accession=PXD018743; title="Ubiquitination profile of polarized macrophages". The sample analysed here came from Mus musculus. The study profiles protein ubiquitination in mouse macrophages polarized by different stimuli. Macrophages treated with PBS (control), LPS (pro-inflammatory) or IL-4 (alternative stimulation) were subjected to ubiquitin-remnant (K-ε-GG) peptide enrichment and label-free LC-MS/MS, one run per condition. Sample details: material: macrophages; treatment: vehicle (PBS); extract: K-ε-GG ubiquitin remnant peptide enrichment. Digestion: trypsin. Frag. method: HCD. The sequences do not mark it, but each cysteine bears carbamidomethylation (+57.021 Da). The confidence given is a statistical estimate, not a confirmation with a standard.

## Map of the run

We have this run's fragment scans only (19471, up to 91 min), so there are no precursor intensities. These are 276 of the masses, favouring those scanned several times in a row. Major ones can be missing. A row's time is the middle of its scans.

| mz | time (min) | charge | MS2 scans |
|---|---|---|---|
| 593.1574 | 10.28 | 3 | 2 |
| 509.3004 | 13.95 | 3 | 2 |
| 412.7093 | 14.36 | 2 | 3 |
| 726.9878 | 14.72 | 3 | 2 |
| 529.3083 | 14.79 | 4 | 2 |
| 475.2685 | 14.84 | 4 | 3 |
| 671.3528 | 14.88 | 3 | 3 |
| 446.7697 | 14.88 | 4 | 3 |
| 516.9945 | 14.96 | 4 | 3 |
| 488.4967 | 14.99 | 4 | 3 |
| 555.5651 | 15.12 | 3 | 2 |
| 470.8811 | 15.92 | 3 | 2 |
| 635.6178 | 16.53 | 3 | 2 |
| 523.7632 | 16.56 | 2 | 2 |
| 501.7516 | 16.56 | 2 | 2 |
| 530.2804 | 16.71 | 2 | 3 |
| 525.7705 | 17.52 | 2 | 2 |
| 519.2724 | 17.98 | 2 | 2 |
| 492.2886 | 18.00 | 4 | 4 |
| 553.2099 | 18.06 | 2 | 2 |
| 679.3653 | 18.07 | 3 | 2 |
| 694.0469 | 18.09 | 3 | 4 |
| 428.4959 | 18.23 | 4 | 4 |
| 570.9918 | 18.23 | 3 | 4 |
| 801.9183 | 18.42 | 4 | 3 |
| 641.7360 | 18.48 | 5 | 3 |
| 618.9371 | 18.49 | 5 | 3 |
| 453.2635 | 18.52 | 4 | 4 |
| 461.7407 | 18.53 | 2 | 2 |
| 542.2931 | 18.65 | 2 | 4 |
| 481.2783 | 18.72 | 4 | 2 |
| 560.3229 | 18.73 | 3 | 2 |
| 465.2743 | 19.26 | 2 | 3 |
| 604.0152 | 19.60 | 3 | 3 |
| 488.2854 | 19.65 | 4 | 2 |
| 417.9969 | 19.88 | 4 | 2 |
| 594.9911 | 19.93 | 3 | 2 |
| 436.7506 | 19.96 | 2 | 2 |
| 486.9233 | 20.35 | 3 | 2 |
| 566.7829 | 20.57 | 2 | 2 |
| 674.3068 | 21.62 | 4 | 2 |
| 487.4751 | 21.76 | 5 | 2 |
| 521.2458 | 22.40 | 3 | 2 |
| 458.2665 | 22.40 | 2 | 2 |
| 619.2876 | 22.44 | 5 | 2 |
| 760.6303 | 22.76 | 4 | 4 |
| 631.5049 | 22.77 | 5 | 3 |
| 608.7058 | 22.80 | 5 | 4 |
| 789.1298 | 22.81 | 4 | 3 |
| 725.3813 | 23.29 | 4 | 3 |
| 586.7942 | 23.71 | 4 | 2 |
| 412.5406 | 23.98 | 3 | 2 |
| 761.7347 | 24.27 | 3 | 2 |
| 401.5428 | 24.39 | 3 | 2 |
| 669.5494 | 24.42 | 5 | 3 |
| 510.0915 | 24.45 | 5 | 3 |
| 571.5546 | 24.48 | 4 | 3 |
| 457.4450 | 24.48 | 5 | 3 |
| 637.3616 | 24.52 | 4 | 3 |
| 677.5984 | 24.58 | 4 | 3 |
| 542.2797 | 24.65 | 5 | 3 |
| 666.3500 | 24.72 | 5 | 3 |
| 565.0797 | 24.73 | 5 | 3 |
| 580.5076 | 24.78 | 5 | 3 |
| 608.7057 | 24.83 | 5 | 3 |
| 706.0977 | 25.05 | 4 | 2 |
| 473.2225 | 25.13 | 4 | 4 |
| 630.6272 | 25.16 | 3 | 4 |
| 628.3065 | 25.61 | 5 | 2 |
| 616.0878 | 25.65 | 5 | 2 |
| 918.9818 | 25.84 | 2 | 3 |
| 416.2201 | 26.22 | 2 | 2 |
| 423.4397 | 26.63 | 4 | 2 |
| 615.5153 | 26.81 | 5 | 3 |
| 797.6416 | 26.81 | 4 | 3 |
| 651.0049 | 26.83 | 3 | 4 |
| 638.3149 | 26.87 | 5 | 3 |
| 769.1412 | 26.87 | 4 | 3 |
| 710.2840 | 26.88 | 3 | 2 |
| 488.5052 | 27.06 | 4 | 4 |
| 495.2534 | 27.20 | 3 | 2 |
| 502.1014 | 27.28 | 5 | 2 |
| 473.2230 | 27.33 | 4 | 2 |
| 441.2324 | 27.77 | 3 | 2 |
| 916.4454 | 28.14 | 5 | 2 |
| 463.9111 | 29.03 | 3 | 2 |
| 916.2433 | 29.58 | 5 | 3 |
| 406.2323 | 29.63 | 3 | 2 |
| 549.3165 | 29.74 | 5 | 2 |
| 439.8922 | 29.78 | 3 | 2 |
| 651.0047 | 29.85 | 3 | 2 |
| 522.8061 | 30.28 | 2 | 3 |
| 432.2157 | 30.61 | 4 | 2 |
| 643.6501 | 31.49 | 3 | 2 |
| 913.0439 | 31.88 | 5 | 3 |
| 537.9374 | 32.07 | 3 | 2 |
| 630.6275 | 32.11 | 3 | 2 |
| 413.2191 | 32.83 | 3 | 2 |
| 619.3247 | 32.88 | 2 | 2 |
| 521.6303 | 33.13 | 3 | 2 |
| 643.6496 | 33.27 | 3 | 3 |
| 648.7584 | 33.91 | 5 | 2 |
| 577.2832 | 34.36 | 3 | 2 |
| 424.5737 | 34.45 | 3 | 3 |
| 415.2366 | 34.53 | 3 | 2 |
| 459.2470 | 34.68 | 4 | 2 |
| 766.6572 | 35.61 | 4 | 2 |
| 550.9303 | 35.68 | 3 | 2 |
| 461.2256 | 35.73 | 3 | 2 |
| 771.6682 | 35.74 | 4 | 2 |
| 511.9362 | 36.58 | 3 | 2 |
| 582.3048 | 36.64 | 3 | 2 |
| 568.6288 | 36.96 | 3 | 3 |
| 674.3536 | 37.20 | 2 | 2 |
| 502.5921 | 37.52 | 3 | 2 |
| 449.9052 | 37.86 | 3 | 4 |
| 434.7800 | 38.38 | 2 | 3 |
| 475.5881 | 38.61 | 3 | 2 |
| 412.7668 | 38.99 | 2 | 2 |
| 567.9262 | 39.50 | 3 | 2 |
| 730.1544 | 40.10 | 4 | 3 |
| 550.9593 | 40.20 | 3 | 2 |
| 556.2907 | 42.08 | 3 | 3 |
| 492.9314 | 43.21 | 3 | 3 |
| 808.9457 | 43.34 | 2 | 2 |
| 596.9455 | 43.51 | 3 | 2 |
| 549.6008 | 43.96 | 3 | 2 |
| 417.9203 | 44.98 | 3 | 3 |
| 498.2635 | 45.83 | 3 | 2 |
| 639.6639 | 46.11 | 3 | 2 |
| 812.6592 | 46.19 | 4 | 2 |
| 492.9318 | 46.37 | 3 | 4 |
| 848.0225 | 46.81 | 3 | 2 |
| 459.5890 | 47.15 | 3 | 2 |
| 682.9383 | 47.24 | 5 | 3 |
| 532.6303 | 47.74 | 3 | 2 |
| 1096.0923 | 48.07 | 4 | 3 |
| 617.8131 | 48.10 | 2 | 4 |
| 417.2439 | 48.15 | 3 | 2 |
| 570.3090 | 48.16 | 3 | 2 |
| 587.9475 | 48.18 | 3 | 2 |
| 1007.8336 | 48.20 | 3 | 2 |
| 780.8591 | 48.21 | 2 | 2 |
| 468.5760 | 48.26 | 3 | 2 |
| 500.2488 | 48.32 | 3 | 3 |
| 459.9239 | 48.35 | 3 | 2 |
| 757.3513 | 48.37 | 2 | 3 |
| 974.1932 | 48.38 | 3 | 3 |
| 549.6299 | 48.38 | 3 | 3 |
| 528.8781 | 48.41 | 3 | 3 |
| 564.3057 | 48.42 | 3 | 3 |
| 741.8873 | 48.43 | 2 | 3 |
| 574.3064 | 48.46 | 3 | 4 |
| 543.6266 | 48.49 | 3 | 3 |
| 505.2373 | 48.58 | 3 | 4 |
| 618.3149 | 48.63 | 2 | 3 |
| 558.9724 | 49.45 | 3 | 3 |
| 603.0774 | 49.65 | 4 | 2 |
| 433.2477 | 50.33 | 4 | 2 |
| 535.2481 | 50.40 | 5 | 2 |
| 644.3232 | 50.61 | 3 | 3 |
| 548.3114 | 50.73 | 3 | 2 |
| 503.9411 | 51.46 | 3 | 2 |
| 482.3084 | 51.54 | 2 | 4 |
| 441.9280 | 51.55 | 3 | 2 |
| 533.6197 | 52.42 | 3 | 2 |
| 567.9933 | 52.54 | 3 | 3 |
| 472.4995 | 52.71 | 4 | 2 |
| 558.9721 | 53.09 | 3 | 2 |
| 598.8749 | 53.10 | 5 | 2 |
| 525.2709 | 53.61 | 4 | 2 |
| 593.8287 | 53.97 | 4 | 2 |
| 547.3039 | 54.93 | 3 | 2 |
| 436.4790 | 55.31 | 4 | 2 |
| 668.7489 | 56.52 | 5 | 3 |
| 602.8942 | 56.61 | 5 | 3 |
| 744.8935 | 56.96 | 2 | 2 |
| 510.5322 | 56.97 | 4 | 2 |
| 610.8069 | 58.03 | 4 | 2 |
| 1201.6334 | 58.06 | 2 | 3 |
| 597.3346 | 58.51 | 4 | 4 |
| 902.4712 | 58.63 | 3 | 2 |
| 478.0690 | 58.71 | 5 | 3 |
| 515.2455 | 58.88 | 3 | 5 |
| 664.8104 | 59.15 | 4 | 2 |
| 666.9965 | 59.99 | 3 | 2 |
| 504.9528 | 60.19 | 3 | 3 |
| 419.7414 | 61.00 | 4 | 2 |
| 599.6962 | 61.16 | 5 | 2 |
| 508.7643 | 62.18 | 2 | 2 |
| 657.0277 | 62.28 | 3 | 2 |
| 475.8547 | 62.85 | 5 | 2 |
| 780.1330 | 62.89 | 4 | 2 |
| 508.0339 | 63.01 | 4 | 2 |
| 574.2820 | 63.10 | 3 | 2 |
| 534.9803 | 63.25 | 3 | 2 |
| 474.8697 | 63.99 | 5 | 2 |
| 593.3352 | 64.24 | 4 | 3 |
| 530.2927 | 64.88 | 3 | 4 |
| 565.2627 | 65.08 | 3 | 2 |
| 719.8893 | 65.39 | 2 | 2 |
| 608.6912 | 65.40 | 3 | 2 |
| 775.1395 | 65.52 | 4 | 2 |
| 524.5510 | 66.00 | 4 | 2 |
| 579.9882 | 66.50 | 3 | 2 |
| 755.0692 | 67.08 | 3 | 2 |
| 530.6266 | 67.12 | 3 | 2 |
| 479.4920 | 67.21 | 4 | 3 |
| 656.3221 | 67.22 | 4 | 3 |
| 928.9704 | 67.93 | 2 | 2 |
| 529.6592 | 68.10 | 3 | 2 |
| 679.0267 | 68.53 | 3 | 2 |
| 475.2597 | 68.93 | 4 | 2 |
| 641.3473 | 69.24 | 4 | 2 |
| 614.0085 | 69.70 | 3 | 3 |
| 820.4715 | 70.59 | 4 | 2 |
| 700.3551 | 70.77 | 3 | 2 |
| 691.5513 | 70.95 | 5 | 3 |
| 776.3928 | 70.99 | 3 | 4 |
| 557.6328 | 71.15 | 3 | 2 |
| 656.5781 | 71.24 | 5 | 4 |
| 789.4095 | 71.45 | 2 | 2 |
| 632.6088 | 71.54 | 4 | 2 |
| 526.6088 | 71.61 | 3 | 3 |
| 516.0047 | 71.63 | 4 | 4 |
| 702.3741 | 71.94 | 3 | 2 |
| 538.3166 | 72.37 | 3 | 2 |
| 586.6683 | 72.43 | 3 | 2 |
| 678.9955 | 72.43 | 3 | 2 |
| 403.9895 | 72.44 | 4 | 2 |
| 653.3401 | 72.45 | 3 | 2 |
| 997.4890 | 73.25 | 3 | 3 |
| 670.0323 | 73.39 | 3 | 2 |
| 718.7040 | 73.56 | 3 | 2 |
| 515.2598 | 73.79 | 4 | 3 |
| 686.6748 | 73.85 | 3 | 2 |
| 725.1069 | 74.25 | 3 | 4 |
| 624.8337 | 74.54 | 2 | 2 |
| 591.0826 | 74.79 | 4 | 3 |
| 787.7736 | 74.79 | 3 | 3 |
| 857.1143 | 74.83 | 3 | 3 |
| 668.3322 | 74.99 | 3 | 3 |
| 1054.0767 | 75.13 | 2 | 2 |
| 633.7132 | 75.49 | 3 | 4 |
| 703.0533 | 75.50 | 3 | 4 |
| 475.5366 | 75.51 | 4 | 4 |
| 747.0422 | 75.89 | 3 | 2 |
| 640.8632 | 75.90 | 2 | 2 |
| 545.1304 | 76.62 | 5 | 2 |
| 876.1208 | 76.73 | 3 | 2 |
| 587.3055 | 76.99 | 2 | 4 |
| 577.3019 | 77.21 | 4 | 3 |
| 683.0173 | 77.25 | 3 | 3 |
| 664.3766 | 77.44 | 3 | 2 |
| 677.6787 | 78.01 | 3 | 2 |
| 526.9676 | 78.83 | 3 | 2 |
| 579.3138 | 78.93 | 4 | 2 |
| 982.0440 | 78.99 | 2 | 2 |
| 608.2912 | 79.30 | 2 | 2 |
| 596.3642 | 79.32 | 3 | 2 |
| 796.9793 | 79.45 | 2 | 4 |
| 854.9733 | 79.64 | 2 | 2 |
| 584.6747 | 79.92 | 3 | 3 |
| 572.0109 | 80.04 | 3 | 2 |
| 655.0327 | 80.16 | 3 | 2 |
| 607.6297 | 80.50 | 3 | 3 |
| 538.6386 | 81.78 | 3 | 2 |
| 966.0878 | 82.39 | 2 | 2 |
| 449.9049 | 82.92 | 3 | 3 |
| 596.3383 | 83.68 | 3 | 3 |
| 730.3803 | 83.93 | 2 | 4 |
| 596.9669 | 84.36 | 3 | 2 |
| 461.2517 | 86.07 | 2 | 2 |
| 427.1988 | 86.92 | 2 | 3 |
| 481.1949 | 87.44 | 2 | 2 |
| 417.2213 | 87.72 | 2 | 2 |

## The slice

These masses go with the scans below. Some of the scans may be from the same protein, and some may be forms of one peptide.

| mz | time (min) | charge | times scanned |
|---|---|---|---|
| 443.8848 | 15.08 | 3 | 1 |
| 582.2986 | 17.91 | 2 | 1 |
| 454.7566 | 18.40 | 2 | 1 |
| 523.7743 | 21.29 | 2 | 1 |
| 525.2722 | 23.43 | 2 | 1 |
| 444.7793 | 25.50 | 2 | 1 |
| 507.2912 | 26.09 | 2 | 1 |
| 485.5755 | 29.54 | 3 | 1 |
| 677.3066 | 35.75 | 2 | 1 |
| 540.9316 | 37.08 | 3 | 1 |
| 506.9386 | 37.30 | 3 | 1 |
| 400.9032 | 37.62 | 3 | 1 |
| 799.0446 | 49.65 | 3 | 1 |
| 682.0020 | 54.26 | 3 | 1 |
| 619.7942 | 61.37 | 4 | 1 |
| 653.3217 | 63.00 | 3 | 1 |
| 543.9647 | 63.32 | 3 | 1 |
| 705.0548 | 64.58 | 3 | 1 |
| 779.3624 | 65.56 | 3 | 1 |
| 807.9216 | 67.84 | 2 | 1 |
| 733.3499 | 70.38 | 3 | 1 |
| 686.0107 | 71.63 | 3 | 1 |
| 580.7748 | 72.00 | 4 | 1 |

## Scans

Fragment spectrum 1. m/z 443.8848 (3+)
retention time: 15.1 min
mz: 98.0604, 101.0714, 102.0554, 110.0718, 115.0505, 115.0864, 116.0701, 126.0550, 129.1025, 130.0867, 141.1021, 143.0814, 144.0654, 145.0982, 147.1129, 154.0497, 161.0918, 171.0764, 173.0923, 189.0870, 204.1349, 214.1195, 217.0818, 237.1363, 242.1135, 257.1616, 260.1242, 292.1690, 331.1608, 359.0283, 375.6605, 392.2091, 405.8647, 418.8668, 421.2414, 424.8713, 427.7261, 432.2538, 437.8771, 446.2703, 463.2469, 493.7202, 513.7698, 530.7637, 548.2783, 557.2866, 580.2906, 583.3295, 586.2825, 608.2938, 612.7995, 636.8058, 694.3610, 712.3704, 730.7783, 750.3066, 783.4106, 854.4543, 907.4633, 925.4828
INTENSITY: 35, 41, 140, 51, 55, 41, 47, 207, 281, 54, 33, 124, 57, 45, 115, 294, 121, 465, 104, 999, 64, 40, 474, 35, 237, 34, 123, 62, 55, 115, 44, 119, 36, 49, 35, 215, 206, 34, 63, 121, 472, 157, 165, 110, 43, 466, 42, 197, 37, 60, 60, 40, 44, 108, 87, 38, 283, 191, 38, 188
Explained peaks:
y1+ +K 147.1129
y2+ +G 204.1349
y3+ +K[GG] 446.2703
y4+ +H 583.3295
y4++ 292.1690
y5+ +E 712.3704
y6+ +A 783.4106
y6++ 392.2091
y7+ +A 854.4543
y7++ 427.7261
y8+ +A 925.4828
y8++ 463.2469
y9++ +T 513.7698
y10++ +S 557.2866
b2+ +SE 217.0818
y1-H2O+ 129.1025
y1-NH3+ 130.0867
y5-H2O+ 694.3610
y8-H2O+ 907.4633
y10-H2O++ 548.2783
y11-H2O++ 612.7995
a2+ 189.0870
p-H2O+++ 437.8771
int AA-CO 115.0864
int AA 143.0814
int TA-CO 145.0982
int TA 173.0923
int AAA 214.1195
int STA-H2O 242.1135
int STA 260.1242
int STAA 331.1608
immonium E 102.0554
immonium H 110.0718
Peptide: SESTAAAEHK[GG]GK
Probability correct: 99%

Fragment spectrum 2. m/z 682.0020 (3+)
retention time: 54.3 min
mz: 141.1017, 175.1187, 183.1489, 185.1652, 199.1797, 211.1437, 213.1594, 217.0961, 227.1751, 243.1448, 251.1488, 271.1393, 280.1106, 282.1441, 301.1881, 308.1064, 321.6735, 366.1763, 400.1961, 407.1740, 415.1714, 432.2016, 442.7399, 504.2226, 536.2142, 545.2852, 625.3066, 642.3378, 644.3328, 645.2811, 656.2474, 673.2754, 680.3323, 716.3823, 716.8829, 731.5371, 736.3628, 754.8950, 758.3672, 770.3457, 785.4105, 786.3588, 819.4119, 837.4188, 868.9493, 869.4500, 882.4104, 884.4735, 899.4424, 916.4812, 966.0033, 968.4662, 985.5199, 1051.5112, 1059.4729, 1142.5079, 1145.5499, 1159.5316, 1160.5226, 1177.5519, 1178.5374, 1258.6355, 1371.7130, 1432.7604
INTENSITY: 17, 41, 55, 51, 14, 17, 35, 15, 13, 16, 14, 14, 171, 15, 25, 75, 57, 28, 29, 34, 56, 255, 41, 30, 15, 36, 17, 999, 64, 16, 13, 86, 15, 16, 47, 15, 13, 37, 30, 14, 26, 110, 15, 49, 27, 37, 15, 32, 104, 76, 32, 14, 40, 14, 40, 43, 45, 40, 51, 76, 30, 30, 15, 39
Explained peaks:
y1+ +R 175.1187
y3+ +PC 432.2016
y4+ +L 545.2852
y5+ +P 642.3378
y5++ 321.6735
y6+ +K[GG] 884.4735
y6++ 442.7399
y7+ +T 985.5199
y8+ +C 1145.5499
y9+ +L 1258.6355
y10+ +I 1371.7130
y11++ +H 754.8950
y12++ +E 819.4119
y13++ +V 868.9493
b2+ +CF 308.1064
b3+ +V 407.1740
b4+ +E 536.2142
b5+ +H 673.2754
b6+ +I 786.3588
b7+ +L 899.4424
b8+ +C 1059.4729
b9+ +T 1160.5226
y3-NH3+ 415.1714
y5-NH3+ 625.3066
b9-H2O+ 1142.5079
a2+ 280.1106
a5+ 645.2811
a6+ 758.3672
int PL-CO 183.1489
int IL-CO 199.1797
int PL 211.1437
int IL 227.1751
int HI 251.1488
int VEH 366.1763
int CTK[GG] 504.2226
y13++ 13C 869.4500
Peptide: CFVEHILCTK[GG]PLPCR
Probability correct: 99%

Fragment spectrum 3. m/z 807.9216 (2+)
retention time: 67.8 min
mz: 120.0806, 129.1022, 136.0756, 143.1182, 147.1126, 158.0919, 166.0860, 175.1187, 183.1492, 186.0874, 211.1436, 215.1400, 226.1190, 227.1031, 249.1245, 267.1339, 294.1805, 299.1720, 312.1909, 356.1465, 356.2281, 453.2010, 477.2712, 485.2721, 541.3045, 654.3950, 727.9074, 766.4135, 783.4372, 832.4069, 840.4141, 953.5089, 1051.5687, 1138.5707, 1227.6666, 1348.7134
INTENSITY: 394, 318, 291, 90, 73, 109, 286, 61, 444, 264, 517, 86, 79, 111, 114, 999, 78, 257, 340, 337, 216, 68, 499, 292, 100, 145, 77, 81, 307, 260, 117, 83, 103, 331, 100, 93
Explained peaks:
y1+ +F 166.0860
y2+ +T 267.1339
y4+ +PI 477.2712
y7+ +PEE 832.4069
b2+ +NA 186.0874
b3+ +L 299.1720
b4+ +K[GG] 541.3045
b5+ +I 654.3950
b6+ +E 783.4372
b9+ +PEE 1138.5707
b11+ +PI 1348.7134
y2-H2O+ 249.1245
b6-NH3+ 766.4135
a2+ 158.0919
int PI-CO 183.1492
int PI 211.1436
int IT 215.1400
int EP 227.1031
int PIT-H2O 294.1805
int PIT 312.1909
int EPE 356.1465
int LK[GG] 356.2281
int PEEP 453.2010
int K[GG]IE 485.2721
immonium F 120.0806
Peptide: NALK[GG]IEPEEPITF
Probability correct: 99%

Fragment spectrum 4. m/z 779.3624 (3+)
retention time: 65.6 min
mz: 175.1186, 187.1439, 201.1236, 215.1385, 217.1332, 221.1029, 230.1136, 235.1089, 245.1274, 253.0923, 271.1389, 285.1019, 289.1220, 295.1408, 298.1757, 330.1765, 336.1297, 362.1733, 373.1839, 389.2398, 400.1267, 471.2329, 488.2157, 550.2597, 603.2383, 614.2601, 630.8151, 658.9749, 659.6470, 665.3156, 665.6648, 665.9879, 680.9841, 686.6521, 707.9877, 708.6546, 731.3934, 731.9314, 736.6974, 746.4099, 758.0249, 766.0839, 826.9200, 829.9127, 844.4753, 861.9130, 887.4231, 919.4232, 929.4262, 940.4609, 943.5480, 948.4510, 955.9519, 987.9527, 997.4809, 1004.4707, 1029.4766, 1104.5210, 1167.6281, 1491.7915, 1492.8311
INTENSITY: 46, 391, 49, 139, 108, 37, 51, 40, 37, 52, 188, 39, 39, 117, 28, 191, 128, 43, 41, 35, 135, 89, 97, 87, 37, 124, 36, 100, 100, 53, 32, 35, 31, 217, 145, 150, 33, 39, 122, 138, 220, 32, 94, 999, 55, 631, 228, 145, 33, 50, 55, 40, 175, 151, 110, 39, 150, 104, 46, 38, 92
Explained peaks:
y1+ +R 175.1186
y9+ 1104.5210
y10++ +R 630.8151
y14++ 861.9130
y15++ +D 919.4232
y16++ +H 987.9527
y16+++ 658.9749
y17+++ +M[Oxidation] 707.9877
b2+ +TI 215.1385
b3+ +M[Oxidation] 362.1733
b5+ +HD 614.2601
b8+ +PFA 929.4262
y14-CH4SO++ 829.9127
y15-CH4SO++ 887.4231
y16-CH4SO++ 955.9519
b3-CH4SO+ 298.1757
b5-CH4SO+ 550.2597
a2+ 187.1439
p-CH4SO+++ 758.0249
int M[Oxidation]HD 400.1267
Peptide: TIM[Oxidation]HDPFAM[Oxidation]RPFFGYNFGR
Probability correct: 99%

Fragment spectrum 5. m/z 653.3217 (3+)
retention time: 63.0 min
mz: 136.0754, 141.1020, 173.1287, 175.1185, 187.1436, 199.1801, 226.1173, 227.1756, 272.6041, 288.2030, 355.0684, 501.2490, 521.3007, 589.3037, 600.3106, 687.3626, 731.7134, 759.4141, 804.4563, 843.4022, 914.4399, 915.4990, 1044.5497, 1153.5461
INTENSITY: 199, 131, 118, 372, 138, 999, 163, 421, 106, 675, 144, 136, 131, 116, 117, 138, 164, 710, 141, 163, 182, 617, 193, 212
Explained peaks: no ion series assigned
Peptide: no reliable match

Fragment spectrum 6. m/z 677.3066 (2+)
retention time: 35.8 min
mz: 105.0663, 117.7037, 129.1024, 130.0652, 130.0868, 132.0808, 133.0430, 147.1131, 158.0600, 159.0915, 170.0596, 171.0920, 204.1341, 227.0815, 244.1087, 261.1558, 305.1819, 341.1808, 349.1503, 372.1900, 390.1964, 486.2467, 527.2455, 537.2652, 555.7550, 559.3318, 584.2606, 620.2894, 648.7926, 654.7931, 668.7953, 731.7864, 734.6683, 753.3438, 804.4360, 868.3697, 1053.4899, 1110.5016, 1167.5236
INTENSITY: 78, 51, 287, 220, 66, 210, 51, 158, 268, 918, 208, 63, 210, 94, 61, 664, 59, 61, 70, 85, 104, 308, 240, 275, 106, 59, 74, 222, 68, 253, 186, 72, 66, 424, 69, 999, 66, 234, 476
Explained peaks:
y1+ +K 147.1131
y2+ +G 204.1341
y3+ +G 261.1558
y4+ +E 390.1964
y5+ +F 537.2652
y7+ +SE 753.3438
y8+ +D 868.3697
y9+ +K[GG] 1110.5016
y9++ 555.7550
y10+ +G 1167.5236
y10++ 584.2606
b2+ +WG 244.1087
b3+ +K[GG] 486.2467
y1-H2O+ 129.1024
y1-NH3+ 130.0868
y4-H2O+ 372.1900
p-NH3++ 668.7953
immonium W 159.0915
Peptide: WGK[GG]DSEFEGGK
Probability correct: 99%

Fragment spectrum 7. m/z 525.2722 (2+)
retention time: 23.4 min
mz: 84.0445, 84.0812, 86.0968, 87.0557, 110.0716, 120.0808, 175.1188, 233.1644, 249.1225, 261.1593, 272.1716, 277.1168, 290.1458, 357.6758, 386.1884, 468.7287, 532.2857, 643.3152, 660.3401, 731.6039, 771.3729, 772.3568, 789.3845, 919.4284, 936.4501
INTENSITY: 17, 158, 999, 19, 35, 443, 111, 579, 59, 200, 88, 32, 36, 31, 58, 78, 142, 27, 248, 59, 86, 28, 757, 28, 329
Explained peaks:
y1+ +R 175.1188
y2+ +D 290.1458
y3+ +K[GG] 532.2857
y4+ +Q 660.3401
y5+ +E 789.3845
y6+ +F 936.4501
y6++ 468.7287
b2+ +IF 261.1593
y4-NH3+ 643.3152
y5-H2O+ 771.3729
y5-NH3+ 772.3568
y5-H2O++ 386.1884
y6-NH3+ 919.4284
a2+ 233.1644
int FE-CO 249.1225
int FE 277.1168
immonium E-H2O 84.0445
immonium L/I 86.0968
immonium F 120.0808
Peptide: IFEQK[GG]DR
Probability correct: 99%

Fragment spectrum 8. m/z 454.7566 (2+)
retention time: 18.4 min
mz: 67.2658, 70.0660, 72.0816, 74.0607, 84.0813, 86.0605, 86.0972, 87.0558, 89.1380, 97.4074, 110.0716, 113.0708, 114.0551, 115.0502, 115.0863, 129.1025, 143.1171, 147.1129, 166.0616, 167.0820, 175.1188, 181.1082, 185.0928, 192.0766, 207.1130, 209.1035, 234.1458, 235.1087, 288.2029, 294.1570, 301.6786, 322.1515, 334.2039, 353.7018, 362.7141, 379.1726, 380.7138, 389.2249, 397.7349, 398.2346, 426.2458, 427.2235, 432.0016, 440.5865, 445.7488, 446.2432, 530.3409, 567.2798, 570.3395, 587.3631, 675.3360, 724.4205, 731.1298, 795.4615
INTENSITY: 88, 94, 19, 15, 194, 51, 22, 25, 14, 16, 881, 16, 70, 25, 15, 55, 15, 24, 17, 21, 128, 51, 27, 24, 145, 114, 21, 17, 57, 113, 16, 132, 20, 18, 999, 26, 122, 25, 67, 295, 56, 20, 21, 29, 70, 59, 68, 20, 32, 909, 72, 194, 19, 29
Explained peaks:
y1+ +R 175.1188
y2+ +L 288.2029
y3+ +K[GG] 530.3409
y4+ +G 587.3631
y5+ +H 724.4205
y5++ 362.7141
y6+ +A 795.4615
y6++ 398.2346
b1+ +[Acetyl]-A 114.0551
b2+ +A 185.0928
b3+ +H 322.1515
b4+ +G 379.1726
y4-NH3+ 570.3395
b2-H2O+ 167.0820
a1+ 86.0605
a3+ 294.1570
p-H2O++ 445.7488
p-NH3++ 446.2432
int AH-CO 181.1082
int AH 209.1035
immonium L/I 86.0972
immonium H 110.0716
Peptide: [Acetyl]-AAHGK[GG]LR
Probability correct: 99%

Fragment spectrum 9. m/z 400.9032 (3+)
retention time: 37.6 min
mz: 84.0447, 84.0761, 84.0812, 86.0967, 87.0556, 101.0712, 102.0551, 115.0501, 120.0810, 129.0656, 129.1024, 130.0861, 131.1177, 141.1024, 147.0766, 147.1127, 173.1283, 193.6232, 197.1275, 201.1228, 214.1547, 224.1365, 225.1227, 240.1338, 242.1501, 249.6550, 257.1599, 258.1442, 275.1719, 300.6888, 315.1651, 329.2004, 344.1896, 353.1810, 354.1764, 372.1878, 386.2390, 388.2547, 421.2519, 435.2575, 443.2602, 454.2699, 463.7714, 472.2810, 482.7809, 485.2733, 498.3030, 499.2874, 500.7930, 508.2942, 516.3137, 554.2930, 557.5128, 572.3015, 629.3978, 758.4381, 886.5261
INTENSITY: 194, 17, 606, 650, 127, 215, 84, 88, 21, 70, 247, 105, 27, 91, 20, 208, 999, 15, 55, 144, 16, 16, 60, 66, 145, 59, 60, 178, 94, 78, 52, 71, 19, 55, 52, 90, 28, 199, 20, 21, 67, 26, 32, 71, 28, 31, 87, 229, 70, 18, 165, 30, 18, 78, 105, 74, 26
Explained peaks:
y1+ +K 147.1127
y2+ +Q 275.1719
y3+ +I 388.2547
y4+ +Q 516.3137
y5+ +L 629.3978
y8++ +EEL 500.7930
b2+ +SI 201.1228
y1-H2O+ 129.1024
y1-NH3+ 130.0861
y2-H2O+ 257.1599
y2-NH3+ 258.1442
y4-H2O+ 498.3030
y4-NH3+ 499.2874
a2+ 173.1283
int LQ-CO 214.1547
int LQ 242.1501
immonium E-H2O 84.0447
immonium K-NH3 84.0812
immonium L/I 86.0967
immonium Q 101.0712
immonium E 102.0551
Peptide: SIEELLQIQK
Probability correct: 90%
Other candidates: KKEAEQVLQK (confidence 5%)
Different peptides fit this precursor.

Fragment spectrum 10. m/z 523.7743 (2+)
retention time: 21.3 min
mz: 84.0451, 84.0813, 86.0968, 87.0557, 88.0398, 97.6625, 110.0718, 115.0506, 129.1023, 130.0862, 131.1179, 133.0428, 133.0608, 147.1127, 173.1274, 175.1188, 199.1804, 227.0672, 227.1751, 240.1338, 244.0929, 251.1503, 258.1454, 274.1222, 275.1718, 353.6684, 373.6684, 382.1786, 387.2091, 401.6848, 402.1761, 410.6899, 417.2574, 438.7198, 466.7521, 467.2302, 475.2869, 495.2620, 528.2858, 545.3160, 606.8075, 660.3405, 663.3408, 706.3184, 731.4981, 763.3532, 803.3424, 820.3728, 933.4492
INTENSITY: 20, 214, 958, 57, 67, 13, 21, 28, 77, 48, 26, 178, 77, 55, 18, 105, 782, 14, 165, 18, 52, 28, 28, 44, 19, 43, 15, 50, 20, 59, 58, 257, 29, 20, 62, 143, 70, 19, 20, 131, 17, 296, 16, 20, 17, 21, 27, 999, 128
Explained peaks:
y1+ +R 175.1188
y2+ +K[GG] 417.2574
y3+ +Q 545.3160
y4+ +D 660.3405
y5+ +C 820.3728
y5++ 410.6899
y6+ +L 933.4492
y6++ 467.2302
b2+ +LL 227.1751
b3+ +C 387.2091
y3-NH3+ 528.2858
y5-NH3+ 803.3424
y5-H2O++ 401.6848
y5-NH3++ 402.1761
a2+ 199.1804
int DQ 244.0929
int LC 274.1222
immonium Q-NH3 84.0451
immonium L/I 86.0968
immonium D 88.0398
immonium C(cam) 133.0428
Peptide: LLCDQK[GG]R
Probability correct: 99%

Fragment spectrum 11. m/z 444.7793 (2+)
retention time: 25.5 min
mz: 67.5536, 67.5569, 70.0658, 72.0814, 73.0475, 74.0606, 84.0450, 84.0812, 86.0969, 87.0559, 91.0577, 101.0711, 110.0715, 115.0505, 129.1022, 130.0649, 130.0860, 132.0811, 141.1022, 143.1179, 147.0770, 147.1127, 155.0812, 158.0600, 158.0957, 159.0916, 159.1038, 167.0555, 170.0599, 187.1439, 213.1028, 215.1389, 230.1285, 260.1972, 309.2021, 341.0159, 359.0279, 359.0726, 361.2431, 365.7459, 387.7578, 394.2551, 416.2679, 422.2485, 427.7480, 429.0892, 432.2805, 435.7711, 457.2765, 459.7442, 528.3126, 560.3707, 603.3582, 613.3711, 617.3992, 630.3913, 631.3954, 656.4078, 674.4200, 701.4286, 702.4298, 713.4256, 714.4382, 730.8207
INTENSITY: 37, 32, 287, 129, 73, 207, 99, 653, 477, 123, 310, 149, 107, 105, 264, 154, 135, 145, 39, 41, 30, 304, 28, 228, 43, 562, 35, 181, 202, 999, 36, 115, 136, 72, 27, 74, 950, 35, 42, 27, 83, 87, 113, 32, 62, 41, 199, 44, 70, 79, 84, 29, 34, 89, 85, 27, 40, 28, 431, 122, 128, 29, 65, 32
Explained peaks:
y1+ +K 147.1127
y2+ +L 260.1972
y3+ +T 361.2431
y4+ +A 432.2805
y5+ +K[GG] 674.4200
y6++ +L 394.2551
b2+ +TL 215.1389
b3+ +K[GG] 457.2765
b4+ +A 528.3126
y1-H2O+ 129.1022
y1-NH3+ 130.0860
y5-H2O+ 656.4078
a1+ 74.0606
a2+ 187.1439
p-H2O++ 435.7711
immonium K-NH3 84.0812
immonium L/I 86.0969
Peptide: TLK[GG]ATLK
Probability correct: 99%

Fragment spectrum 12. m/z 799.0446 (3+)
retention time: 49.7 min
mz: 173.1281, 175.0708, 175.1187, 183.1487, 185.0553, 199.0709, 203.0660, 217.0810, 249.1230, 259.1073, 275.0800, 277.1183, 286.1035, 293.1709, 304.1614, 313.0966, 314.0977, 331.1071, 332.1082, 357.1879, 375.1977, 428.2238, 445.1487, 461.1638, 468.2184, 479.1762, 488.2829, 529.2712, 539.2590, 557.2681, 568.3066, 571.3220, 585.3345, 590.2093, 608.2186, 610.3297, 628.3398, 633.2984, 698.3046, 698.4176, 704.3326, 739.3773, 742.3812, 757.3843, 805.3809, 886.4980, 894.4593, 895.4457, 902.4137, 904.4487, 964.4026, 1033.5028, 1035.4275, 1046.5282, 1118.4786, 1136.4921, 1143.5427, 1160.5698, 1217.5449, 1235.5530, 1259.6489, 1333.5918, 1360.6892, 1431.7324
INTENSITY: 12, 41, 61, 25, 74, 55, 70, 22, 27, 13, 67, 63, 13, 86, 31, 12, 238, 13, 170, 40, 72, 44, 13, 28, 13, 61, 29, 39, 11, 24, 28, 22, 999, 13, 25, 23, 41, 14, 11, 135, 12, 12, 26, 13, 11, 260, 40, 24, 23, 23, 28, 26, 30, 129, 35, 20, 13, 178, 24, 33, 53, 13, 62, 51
Explained peaks:
y1+ +R 175.1187
y2+ +E 304.1614
y3+ +A 375.1977
y4+ +I 488.2829
y5+ +P 585.3345
y5++ 293.1709
y6+ +I 698.4176
y8+ +ST 886.4980
y9+ +C 1046.5282
y10+ +N 1160.5698
y11+ +V 1259.6489
y12+ +T 1360.6892
y13+ +A 1431.7324
y16++ +GGK[GG] 894.4593
b2+ +DS 203.0660
b3+ +E 332.1082
b4+ +F 479.1762
b5+ +E 608.2186
b8+ +GGK[GG] 964.4026
b9+ +A 1035.4275
b10+ +T 1136.4921
b11+ +V 1235.5530
y3-H2O+ 357.1879
y5-NH3+ 568.3066
y10-NH3+ 1143.5427
b2-H2O+ 185.0553
b3-H2O+ 314.0977
b4-H2O+ 461.1638
b5-H2O+ 590.2093
b10-H2O+ 1118.4786
b11-H2O+ 1217.5449
a2+ 175.0708
int SE-H2O 199.0709
int SE 217.0810
int EF-CO 249.1230
int EF-H2O 259.1073
int NC 275.0800
int EF 277.1183
int GGK[GG]A 428.2238
Peptide: DSEFEGGK[GG]ATVNCSTIPIAER
Probability correct: 99%

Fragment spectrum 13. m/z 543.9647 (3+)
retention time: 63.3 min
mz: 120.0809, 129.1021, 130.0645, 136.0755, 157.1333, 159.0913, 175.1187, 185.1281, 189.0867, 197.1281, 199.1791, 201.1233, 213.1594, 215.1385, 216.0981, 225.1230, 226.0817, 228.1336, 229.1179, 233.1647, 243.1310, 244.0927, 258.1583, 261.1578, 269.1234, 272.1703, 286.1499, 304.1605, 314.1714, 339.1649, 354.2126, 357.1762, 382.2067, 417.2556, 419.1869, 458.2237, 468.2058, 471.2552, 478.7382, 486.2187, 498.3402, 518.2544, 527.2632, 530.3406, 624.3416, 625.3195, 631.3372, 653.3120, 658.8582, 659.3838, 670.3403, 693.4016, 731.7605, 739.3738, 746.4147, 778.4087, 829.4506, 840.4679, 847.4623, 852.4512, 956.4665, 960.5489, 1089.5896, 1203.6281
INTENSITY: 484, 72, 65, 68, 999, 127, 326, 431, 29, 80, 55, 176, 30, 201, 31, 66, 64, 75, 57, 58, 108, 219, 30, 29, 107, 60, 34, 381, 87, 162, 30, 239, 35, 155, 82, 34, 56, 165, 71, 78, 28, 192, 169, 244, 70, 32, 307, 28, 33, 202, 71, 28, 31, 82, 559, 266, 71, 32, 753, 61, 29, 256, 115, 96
Explained peaks:
y1+ +R 175.1187
y2+ +K[GG] 417.2556
y3+ +L 530.3406
y4+ +E 659.3838
y5+ +S 746.4147
y6+ +T 847.4623
y7+ +L 960.5489
y8+ +E 1089.5896
y9+ +N 1203.6281
y10++ +L 658.8582
b2+ +AL 185.1281
b3+ +E 314.1714
b6+ +LNE 670.3403
y6-H2O+ 829.4506
b6-NH3+ 653.3120
a2+ 157.1333
int TS 189.0867
int LT-H2O 197.1281
int LT 215.1385
int NE-CO 216.0981
int NE-H2O 226.0817
int LN 228.1336
int NE 244.0927
int ELN-H2O 339.1649
int ELN 357.1762
int NELT 458.2237
int ELNE 486.2187
Peptide: ALELNELTSELK[GG]R
Probability correct: 99%

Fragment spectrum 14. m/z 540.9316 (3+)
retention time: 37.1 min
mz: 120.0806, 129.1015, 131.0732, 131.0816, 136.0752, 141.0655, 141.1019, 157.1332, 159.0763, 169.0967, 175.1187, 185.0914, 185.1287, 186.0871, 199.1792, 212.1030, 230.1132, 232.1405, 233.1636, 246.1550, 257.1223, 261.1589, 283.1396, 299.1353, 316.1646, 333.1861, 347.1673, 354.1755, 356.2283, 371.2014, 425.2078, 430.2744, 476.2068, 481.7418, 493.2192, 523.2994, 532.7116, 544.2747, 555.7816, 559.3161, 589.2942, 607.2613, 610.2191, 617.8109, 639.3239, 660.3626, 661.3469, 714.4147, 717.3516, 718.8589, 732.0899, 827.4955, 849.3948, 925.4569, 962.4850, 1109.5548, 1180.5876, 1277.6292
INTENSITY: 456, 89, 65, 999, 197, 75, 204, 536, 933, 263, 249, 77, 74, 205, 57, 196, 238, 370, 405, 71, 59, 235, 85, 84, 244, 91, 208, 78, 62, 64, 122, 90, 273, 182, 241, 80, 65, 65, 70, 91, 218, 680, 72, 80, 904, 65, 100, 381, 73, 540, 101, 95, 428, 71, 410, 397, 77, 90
Explained peaks:
y1+ +R 175.1187
y2+ +A 246.1550
y3+ +S 333.1861
y4+ +C 493.2192
y5+ +N 607.2613
y6+ +K[GG] 849.3948
y6++ 425.2078
y7+ +L 962.4850
y7++ 481.7418
y8+ +F 1109.5548
y9+ +A 1180.5876
y10+ +P 1277.6292
y10++ 639.3239
b2+ +SA 159.0763
b3+ +A 230.1132
y3-NH3+ 316.1646
b2-H2O+ 141.0655
b3-H2O+ 212.1030
b10-H2O++ 555.7816
a2+ 131.0816
int PA-CO 141.1019
int PA 169.0967
int AN 186.0871
int FL-CO 233.1636
int AAN 257.1223
int FL 261.1589
int ANP 283.1396
int AANP 354.1755
int LK[GG] 356.2283
immonium F 120.0806
Peptide: SAANPAFLK[GG]NCSAR
Probability correct: 90%

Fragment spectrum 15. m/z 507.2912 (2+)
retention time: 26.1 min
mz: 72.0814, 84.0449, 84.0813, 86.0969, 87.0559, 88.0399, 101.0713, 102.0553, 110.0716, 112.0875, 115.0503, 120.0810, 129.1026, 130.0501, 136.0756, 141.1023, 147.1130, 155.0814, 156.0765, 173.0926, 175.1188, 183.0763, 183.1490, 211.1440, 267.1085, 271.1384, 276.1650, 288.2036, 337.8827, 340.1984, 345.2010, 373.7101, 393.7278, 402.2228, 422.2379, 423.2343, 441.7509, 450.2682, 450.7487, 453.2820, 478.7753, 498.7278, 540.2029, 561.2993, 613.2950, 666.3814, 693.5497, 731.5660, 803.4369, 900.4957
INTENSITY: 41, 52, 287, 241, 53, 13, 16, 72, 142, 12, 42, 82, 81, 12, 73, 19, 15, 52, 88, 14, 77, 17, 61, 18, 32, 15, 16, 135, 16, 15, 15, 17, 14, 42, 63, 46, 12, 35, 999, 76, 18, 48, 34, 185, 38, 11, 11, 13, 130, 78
Explained peaks:
y1+ +R 175.1188
y2+ +L 288.2036
y5+ +GSE 561.2993
y6+ +K[GG] 803.4369
y6++ 402.2228
y7+ +P 900.4957
y7++ 450.7487
b2+ +LP 211.1440
b3+ +K[GG] 453.2820
a2+ 183.1490
int PK[GG] 340.1984
int PK[GG]GSE 613.2950
immonium E-H2O 84.0449
immonium L/I 86.0969
immonium E 102.0553
immonium R-NH3 112.0875
Peptide: LPK[GG]GSELR
Probability correct: 75%

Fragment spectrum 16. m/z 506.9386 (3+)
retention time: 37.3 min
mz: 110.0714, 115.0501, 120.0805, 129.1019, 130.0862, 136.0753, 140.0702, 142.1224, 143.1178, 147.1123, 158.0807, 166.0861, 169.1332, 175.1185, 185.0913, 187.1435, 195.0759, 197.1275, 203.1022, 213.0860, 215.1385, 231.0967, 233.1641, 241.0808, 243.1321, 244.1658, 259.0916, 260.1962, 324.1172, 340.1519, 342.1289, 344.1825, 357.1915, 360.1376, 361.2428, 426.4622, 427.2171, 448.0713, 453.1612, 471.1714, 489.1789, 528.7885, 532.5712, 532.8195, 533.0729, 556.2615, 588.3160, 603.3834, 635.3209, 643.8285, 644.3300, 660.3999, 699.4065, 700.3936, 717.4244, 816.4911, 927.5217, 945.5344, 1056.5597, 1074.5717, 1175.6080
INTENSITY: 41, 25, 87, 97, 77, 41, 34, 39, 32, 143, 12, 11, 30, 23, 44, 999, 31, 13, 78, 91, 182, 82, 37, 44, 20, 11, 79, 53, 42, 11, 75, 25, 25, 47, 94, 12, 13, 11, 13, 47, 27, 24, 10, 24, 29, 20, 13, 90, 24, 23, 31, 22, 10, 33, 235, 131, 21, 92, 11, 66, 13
Explained peaks:
y1+ +K 147.1123
y2+ +L 260.1962
y3+ +T 361.2428
y4+ +K[GG] 603.3834
y5+ +N 717.4244
y6+ +V 816.4911
y7+ +E 945.5344
y8+ +E 1074.5717
y9++ +T 588.3160
b2+ +TI 215.1385
b3+ +E 344.1825
y1-H2O+ 129.1019
y1-NH3+ 130.0862
y5-H2O+ 699.4065
y5-NH3+ 700.3936
y7-H2O+ 927.5217
y8-H2O+ 1056.5597
y8-H2O++ 528.7885
y10-H2O++ 643.8285
b2-H2O+ 197.1275
b4-H2O+ 427.2171
b5-H2O+ 556.2615
a2+ 187.1435
int ET-CO 203.1022
int ET-H2O 213.0860
int ET 231.0967
int EE-H2O 241.0808
int IE 243.1321
int EE 259.0916
int ETE-H2O 342.1289
int ETE 360.1376
int ETEE 489.1789
y10-H2O++ 13C 644.3300
Peptide: TIETEEVNK[GG]TLK
Probability correct: 99%

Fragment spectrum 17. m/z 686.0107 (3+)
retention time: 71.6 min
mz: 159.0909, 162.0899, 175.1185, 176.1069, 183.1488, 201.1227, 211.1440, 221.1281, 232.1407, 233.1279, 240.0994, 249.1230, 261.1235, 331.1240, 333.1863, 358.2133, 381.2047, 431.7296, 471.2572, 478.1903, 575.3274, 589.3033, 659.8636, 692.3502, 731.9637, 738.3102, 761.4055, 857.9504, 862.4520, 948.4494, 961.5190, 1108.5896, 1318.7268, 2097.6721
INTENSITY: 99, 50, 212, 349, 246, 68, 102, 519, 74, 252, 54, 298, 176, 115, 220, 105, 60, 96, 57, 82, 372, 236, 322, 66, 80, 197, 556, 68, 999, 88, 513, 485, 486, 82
Explained peaks:
y1+ +R 175.1185
y2+ +G 232.1407
y3+ +T 333.1863
y4+ +K[GG] 575.3274
y5+ +W 761.4055
y5++ 381.2047
y6+ +T 862.4520
y6++ 431.7296
y7+ +V 961.5190
y8+ +F 1108.5896
y10+ +PL 1318.7268
y10++ 659.8636
b2+ +FT 249.1230
b4+ +ND 478.1903
b6+ +PY 738.3102
b8+ +PL 948.4494
a2+ 221.1281
int PL-CO 183.1488
int VT 201.1227
int PL 211.1440
int PY-CO 233.1279
int PY 261.1235
int TND 331.1240
int PLF 358.2133
int PYPL 471.2572
immonium W 159.0909
Peptide: FTNDPYPLFVTWK[GG]TGR
Probability correct: 90%

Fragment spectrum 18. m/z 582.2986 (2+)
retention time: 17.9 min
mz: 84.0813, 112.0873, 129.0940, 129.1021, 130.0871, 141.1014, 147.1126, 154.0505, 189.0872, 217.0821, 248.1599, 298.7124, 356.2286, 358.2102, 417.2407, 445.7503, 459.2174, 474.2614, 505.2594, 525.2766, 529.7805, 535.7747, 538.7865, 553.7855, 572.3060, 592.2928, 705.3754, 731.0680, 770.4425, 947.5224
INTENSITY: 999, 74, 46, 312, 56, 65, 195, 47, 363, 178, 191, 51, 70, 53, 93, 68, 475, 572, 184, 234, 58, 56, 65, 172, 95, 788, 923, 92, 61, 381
Explained peaks:
y1+ +K 147.1126
y2+ +T 248.1599
y4+ +EQ 505.2594
y5+ +S 592.2928
y6+ +L 705.3754
y7+ +K[GG] 947.5224
y7++ 474.2614
y8++ +E 538.7865
b2+ +SE 217.0821
b3+ +K[GG] 459.2174
b4+ +L 572.3060
y1-H2O+ 129.1021
y1-NH3+ 130.0871
y3-H2O+ 358.2102
y8-H2O++ 529.7805
a2+ 189.0872
int K[GG]L 356.2286
immonium K-NH3 84.0813
Peptide: SEK[GG]LSEQTK
Probability correct: 99%

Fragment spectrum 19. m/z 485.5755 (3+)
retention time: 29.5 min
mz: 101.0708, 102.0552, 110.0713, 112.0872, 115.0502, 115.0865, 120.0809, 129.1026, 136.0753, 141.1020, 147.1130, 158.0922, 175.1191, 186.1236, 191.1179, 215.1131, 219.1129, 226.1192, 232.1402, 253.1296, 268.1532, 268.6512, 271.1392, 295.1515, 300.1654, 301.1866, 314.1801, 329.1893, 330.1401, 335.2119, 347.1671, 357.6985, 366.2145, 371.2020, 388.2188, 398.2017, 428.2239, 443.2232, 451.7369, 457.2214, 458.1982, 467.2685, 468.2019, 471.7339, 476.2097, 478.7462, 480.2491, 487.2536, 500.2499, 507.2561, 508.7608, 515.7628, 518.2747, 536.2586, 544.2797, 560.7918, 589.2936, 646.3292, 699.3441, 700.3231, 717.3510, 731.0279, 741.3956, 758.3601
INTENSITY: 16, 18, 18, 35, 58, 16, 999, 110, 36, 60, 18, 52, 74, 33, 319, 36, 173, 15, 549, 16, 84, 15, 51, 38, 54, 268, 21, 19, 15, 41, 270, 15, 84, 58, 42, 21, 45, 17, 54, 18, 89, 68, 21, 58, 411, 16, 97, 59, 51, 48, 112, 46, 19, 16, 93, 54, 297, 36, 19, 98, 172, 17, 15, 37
Explained peaks: no ion series assigned
Peptide: no peptide assigned

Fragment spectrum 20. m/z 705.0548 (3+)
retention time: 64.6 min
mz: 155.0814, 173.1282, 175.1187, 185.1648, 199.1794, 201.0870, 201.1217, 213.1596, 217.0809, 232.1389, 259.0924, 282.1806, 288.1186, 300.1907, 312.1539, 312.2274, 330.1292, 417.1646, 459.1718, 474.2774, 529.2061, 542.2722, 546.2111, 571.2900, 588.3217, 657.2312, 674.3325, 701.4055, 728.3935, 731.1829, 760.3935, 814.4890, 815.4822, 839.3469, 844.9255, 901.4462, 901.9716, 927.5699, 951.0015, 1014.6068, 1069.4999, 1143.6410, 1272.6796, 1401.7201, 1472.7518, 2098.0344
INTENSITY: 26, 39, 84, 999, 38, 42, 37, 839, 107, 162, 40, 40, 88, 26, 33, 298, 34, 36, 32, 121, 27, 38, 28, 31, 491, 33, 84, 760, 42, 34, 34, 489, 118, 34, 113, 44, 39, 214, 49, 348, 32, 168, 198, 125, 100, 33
Explained peaks:
y1+ +R 175.1187
y2+ +G 232.1389
y3+ +K[GG] 474.2774
y4+ +N 588.3217
y5+ +L 701.4055
y6+ +I 814.4890
y7+ +L 927.5699
y8+ +S 1014.6068
y9+ +E 1143.6410
y10+ +E 1272.6796
y11+ +E 1401.7201
y12+ +A 1472.7518
y14++ +SE 844.9255
y16++ +VL 951.0015
b2+ +VI 213.1596
b3+ +V 312.2274
y4-NH3+ 571.2900
a2+ 185.1648
int LS-CO 173.1282
int EA 201.0870
int LS 201.1217
int SE 217.0809
int EE 259.0924
int VLS-H2O 282.1806
int SEA 288.1186
int VLS 300.1907
int EAE 330.1292
int EAEE 459.1718
Peptide: VIVLSEAEEESLILNK[GG]GR
Probability correct: 99%

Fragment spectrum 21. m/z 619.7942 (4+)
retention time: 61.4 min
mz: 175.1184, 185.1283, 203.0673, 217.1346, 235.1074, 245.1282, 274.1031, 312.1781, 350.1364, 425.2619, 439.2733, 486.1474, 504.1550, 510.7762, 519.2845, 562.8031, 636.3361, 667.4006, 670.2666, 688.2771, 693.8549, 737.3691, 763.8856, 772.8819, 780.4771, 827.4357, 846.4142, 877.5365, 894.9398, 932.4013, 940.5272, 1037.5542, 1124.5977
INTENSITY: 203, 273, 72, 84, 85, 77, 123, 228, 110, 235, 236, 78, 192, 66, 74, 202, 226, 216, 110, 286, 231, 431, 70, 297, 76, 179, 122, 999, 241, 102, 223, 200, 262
Explained peaks:
y1+ +R 175.1184
y2+ +H 312.1781
y3+ +L 425.2619
y4+ +K[GG] 667.4006
y5+ +I 780.4771
y6+ +P 877.5365
y6++ 439.2733
y7+ +C 1037.5542
y7++ 519.2845
y8+ +S 1124.5977
y8++ 562.8031
y9++ +F 636.3361
y10++ +D 693.8549
y11++ +S 737.3691
y12++ +A 772.8819
y13++ +F 846.4142
y14++ +P 894.9398
b2+ +LA 185.1283
b7+ 688.2771
b9+ +PF 932.4013
y7-NH3++ 510.7762
y12-H2O++ 763.8856
b7-H2O+ 670.2666
int SD 203.0673
int PF-CO 217.1346
int FS 235.1074
int PF 245.1282
int SGE 274.1031
int SDF 350.1364
Peptide: LASGEDDPFASDFSCPIK[GG]LHR
Probability correct: 99%

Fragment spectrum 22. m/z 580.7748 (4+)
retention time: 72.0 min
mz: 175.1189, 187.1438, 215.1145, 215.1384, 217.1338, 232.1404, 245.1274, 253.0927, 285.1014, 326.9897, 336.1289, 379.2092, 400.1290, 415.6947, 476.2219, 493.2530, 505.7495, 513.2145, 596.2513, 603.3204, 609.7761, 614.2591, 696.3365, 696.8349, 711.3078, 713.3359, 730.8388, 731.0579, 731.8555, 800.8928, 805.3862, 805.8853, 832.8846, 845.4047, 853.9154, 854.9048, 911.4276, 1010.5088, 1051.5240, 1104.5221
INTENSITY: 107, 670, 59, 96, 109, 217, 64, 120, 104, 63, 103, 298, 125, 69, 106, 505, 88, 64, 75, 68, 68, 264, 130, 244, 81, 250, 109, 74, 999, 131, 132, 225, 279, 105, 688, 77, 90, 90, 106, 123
Compared with scan 4, this peptide measures about 16.00 Da lighter. Shared peaks include that scan's b2+, b5+, y1+ and y9+. Shifted by that mass, divided by the ion's charge: scan 4's y14++ to 853.9154, y15++ to 911.4276.
Explained peaks:
y1+ +R 175.1189
y2+ +G 232.1404
y3+ +F 379.2092
y4+ +N 493.2530
y6+ +GY 713.3359
y9+ +PFF 1104.5221
y11++ +MR 696.3365
y12++ +A 731.8555
y13++ +F 805.3862
y14++ +P 853.9154
y15++ +D 911.4276
b2+ +TI 215.1384
b5+ +M[Oxidation]HD 614.2591
b6+ +P 711.3078
b12++ 730.8388
b14++ +FG 832.8846
y2-NH3+ 215.1145
y4-NH3+ 476.2219
y14-NH3++ 845.4047
b5-H2O+ 596.2513
a2+ 187.1438
int PF-CO 217.1338
int PF 245.1274
int HD 253.0927
int M[Oxidation]H 285.1014
int M[Oxidation]HD 400.1290
int IM[Oxidation]HD 513.2145
y13++ 13C 805.8853
Peptide: TIM[Oxidation]HDPFAMRPFFGYNFGR
Probability correct: 99%

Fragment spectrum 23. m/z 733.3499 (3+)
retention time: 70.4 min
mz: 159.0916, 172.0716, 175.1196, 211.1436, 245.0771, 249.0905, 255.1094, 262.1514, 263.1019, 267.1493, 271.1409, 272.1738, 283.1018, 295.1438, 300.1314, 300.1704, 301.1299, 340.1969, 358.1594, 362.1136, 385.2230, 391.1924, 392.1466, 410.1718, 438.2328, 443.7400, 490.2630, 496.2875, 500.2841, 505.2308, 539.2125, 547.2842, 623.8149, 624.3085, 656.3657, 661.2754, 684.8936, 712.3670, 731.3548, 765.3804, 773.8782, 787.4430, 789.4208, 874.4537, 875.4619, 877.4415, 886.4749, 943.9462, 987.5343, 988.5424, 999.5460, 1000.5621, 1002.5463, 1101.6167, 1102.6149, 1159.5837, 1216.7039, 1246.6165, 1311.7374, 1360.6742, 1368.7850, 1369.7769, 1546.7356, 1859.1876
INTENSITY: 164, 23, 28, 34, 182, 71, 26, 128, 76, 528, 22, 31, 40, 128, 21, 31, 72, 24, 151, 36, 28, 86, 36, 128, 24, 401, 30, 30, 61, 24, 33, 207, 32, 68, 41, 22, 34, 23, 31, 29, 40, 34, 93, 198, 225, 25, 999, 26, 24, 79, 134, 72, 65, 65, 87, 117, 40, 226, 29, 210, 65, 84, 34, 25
Explained peaks:
y1+ +R 175.1196
y2+ +S 262.1514
y3+ +E 391.1924
y4+ +V 490.2630
y5+ +G 547.2842
y6+ +K[GG] 789.4208
y7+ +P 886.4749
y7++ 443.7400
y8+ +L 999.5460
y8++ 500.2841
y9+ +C 1159.5837
y10+ +S 1246.6165
y10++ 623.8149
y11+ +N 1360.6742
y12+ +W 1546.7356
y12++ 773.8782
b2+ +FF 295.1438
b3+ +D 410.1718
b4+ +E 539.2125
y15-NH3++ 943.9462
a2+ 267.1493
int LP 211.1436
int DE 245.0771
int FD 263.1019
int LW-CO 272.1738
int LW 300.1704
int WN 301.1299
int PK[GG] 340.1969
int DEL 358.1594
int NSC 362.1136
int FDE 392.1466
int PK[GG]GV 496.2875
int FDEL 505.2308
int PK[GG]GVES 712.3670
immonium W 159.0916
Peptide: FFDELWNSCLPK[GG]GVESR
Probability correct: 99%

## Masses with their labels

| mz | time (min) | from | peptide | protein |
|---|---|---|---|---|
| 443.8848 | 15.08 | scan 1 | SESTAAAEHK[GG]GK | Pck2 |
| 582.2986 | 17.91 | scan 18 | SEK[GG]LSEQTK | Ap5b1 |
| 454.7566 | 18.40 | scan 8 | [Acetyl]-AAHGK[GG]LR | Arhgap4 |
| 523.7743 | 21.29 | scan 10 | LLCDQK[GG]R | Nup88 |
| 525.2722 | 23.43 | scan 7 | IFEQK[GG]DR | Nup88 (or a close relative) |
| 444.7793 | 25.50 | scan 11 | TLK[GG]ATLK | Arhgap4 |
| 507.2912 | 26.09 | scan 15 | LPK[GG]GSELR (uncertain) | Ap5b1, if the peptide is right |
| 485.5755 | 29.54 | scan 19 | unknown | - |
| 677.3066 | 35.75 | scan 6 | WGK[GG]DSEFEGGK | Nup88 |
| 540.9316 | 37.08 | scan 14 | SAANPAFLK[GG]NCSAR | Nup88 |
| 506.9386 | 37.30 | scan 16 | TIETEEVNK[GG]TLK | Arhgap4 |
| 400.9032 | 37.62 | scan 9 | SIEELLQIQK | - |
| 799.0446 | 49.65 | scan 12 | DSEFEGGK[GG]ATVNCSTIPIAER | Nup88 |
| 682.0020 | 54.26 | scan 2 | CFVEHILCTK[GG]PLPCR | Nup88 |
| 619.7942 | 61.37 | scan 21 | LASGEDDPFASDFSCPIK[GG]LHR | Nup88 |
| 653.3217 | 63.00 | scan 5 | unknown | - |
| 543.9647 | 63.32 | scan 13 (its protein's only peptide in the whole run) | ALELNELTSELK[GG]R | Osbpl7 (rests on one peptide) |
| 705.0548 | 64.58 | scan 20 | VIVLSEAEEESLILNK[GG]GR | Nup88 |
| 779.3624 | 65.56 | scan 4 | TIM[Oxidation]HDPFAM[Oxidation]RPFFGYNFGR | Pck2 |
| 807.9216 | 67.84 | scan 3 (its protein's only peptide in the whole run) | NALK[GG]IEPEEPITF | Dennd1a (rests on one peptide) |
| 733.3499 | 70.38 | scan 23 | FFDELWNSCLPK[GG]GVESR | Ap5b1 |
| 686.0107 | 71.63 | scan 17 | FTNDPYPLFVTWK[GG]TGR | Ammecr1l |
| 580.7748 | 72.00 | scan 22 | TIM[Oxidation]HDPFAMRPFFGYNFGR | Pck2 |

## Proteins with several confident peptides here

- Scans 1, 4 and 22: 2 peptides of Phosphoenolpyruvate carboxykinase [GTP], mitochondrial (Pck2, Q8BH04). These scans cover residues 480-510 of its 640 residues.
- Scans 2, 6, 7, 10, 12, 14, 20 and 21: 8 peptides of Nuclear pore complex protein Nup88 (Nup88, Q8CEC0). These scans cover residues 142-165, 213-230, 255-261, 378-398, 448-462, 541-554 and 599-605 of its 753 residues. 1 of the peptides could also come from a close relative.
- Scans 8, 11 and 16: 3 peptides of Rho GTPase activating protein 4 (Arhgap4, B1AUY3). These scans cover residues 2-8 and 394-409 of its 965 residues.
- Scans 18 and 23: 2 peptides of AP-5 complex subunit beta-1 (Ap5b1, Q3TAP4). These scans cover residues 42-50 and 780-796 of its 876 residues. Scan 15 may belong here too.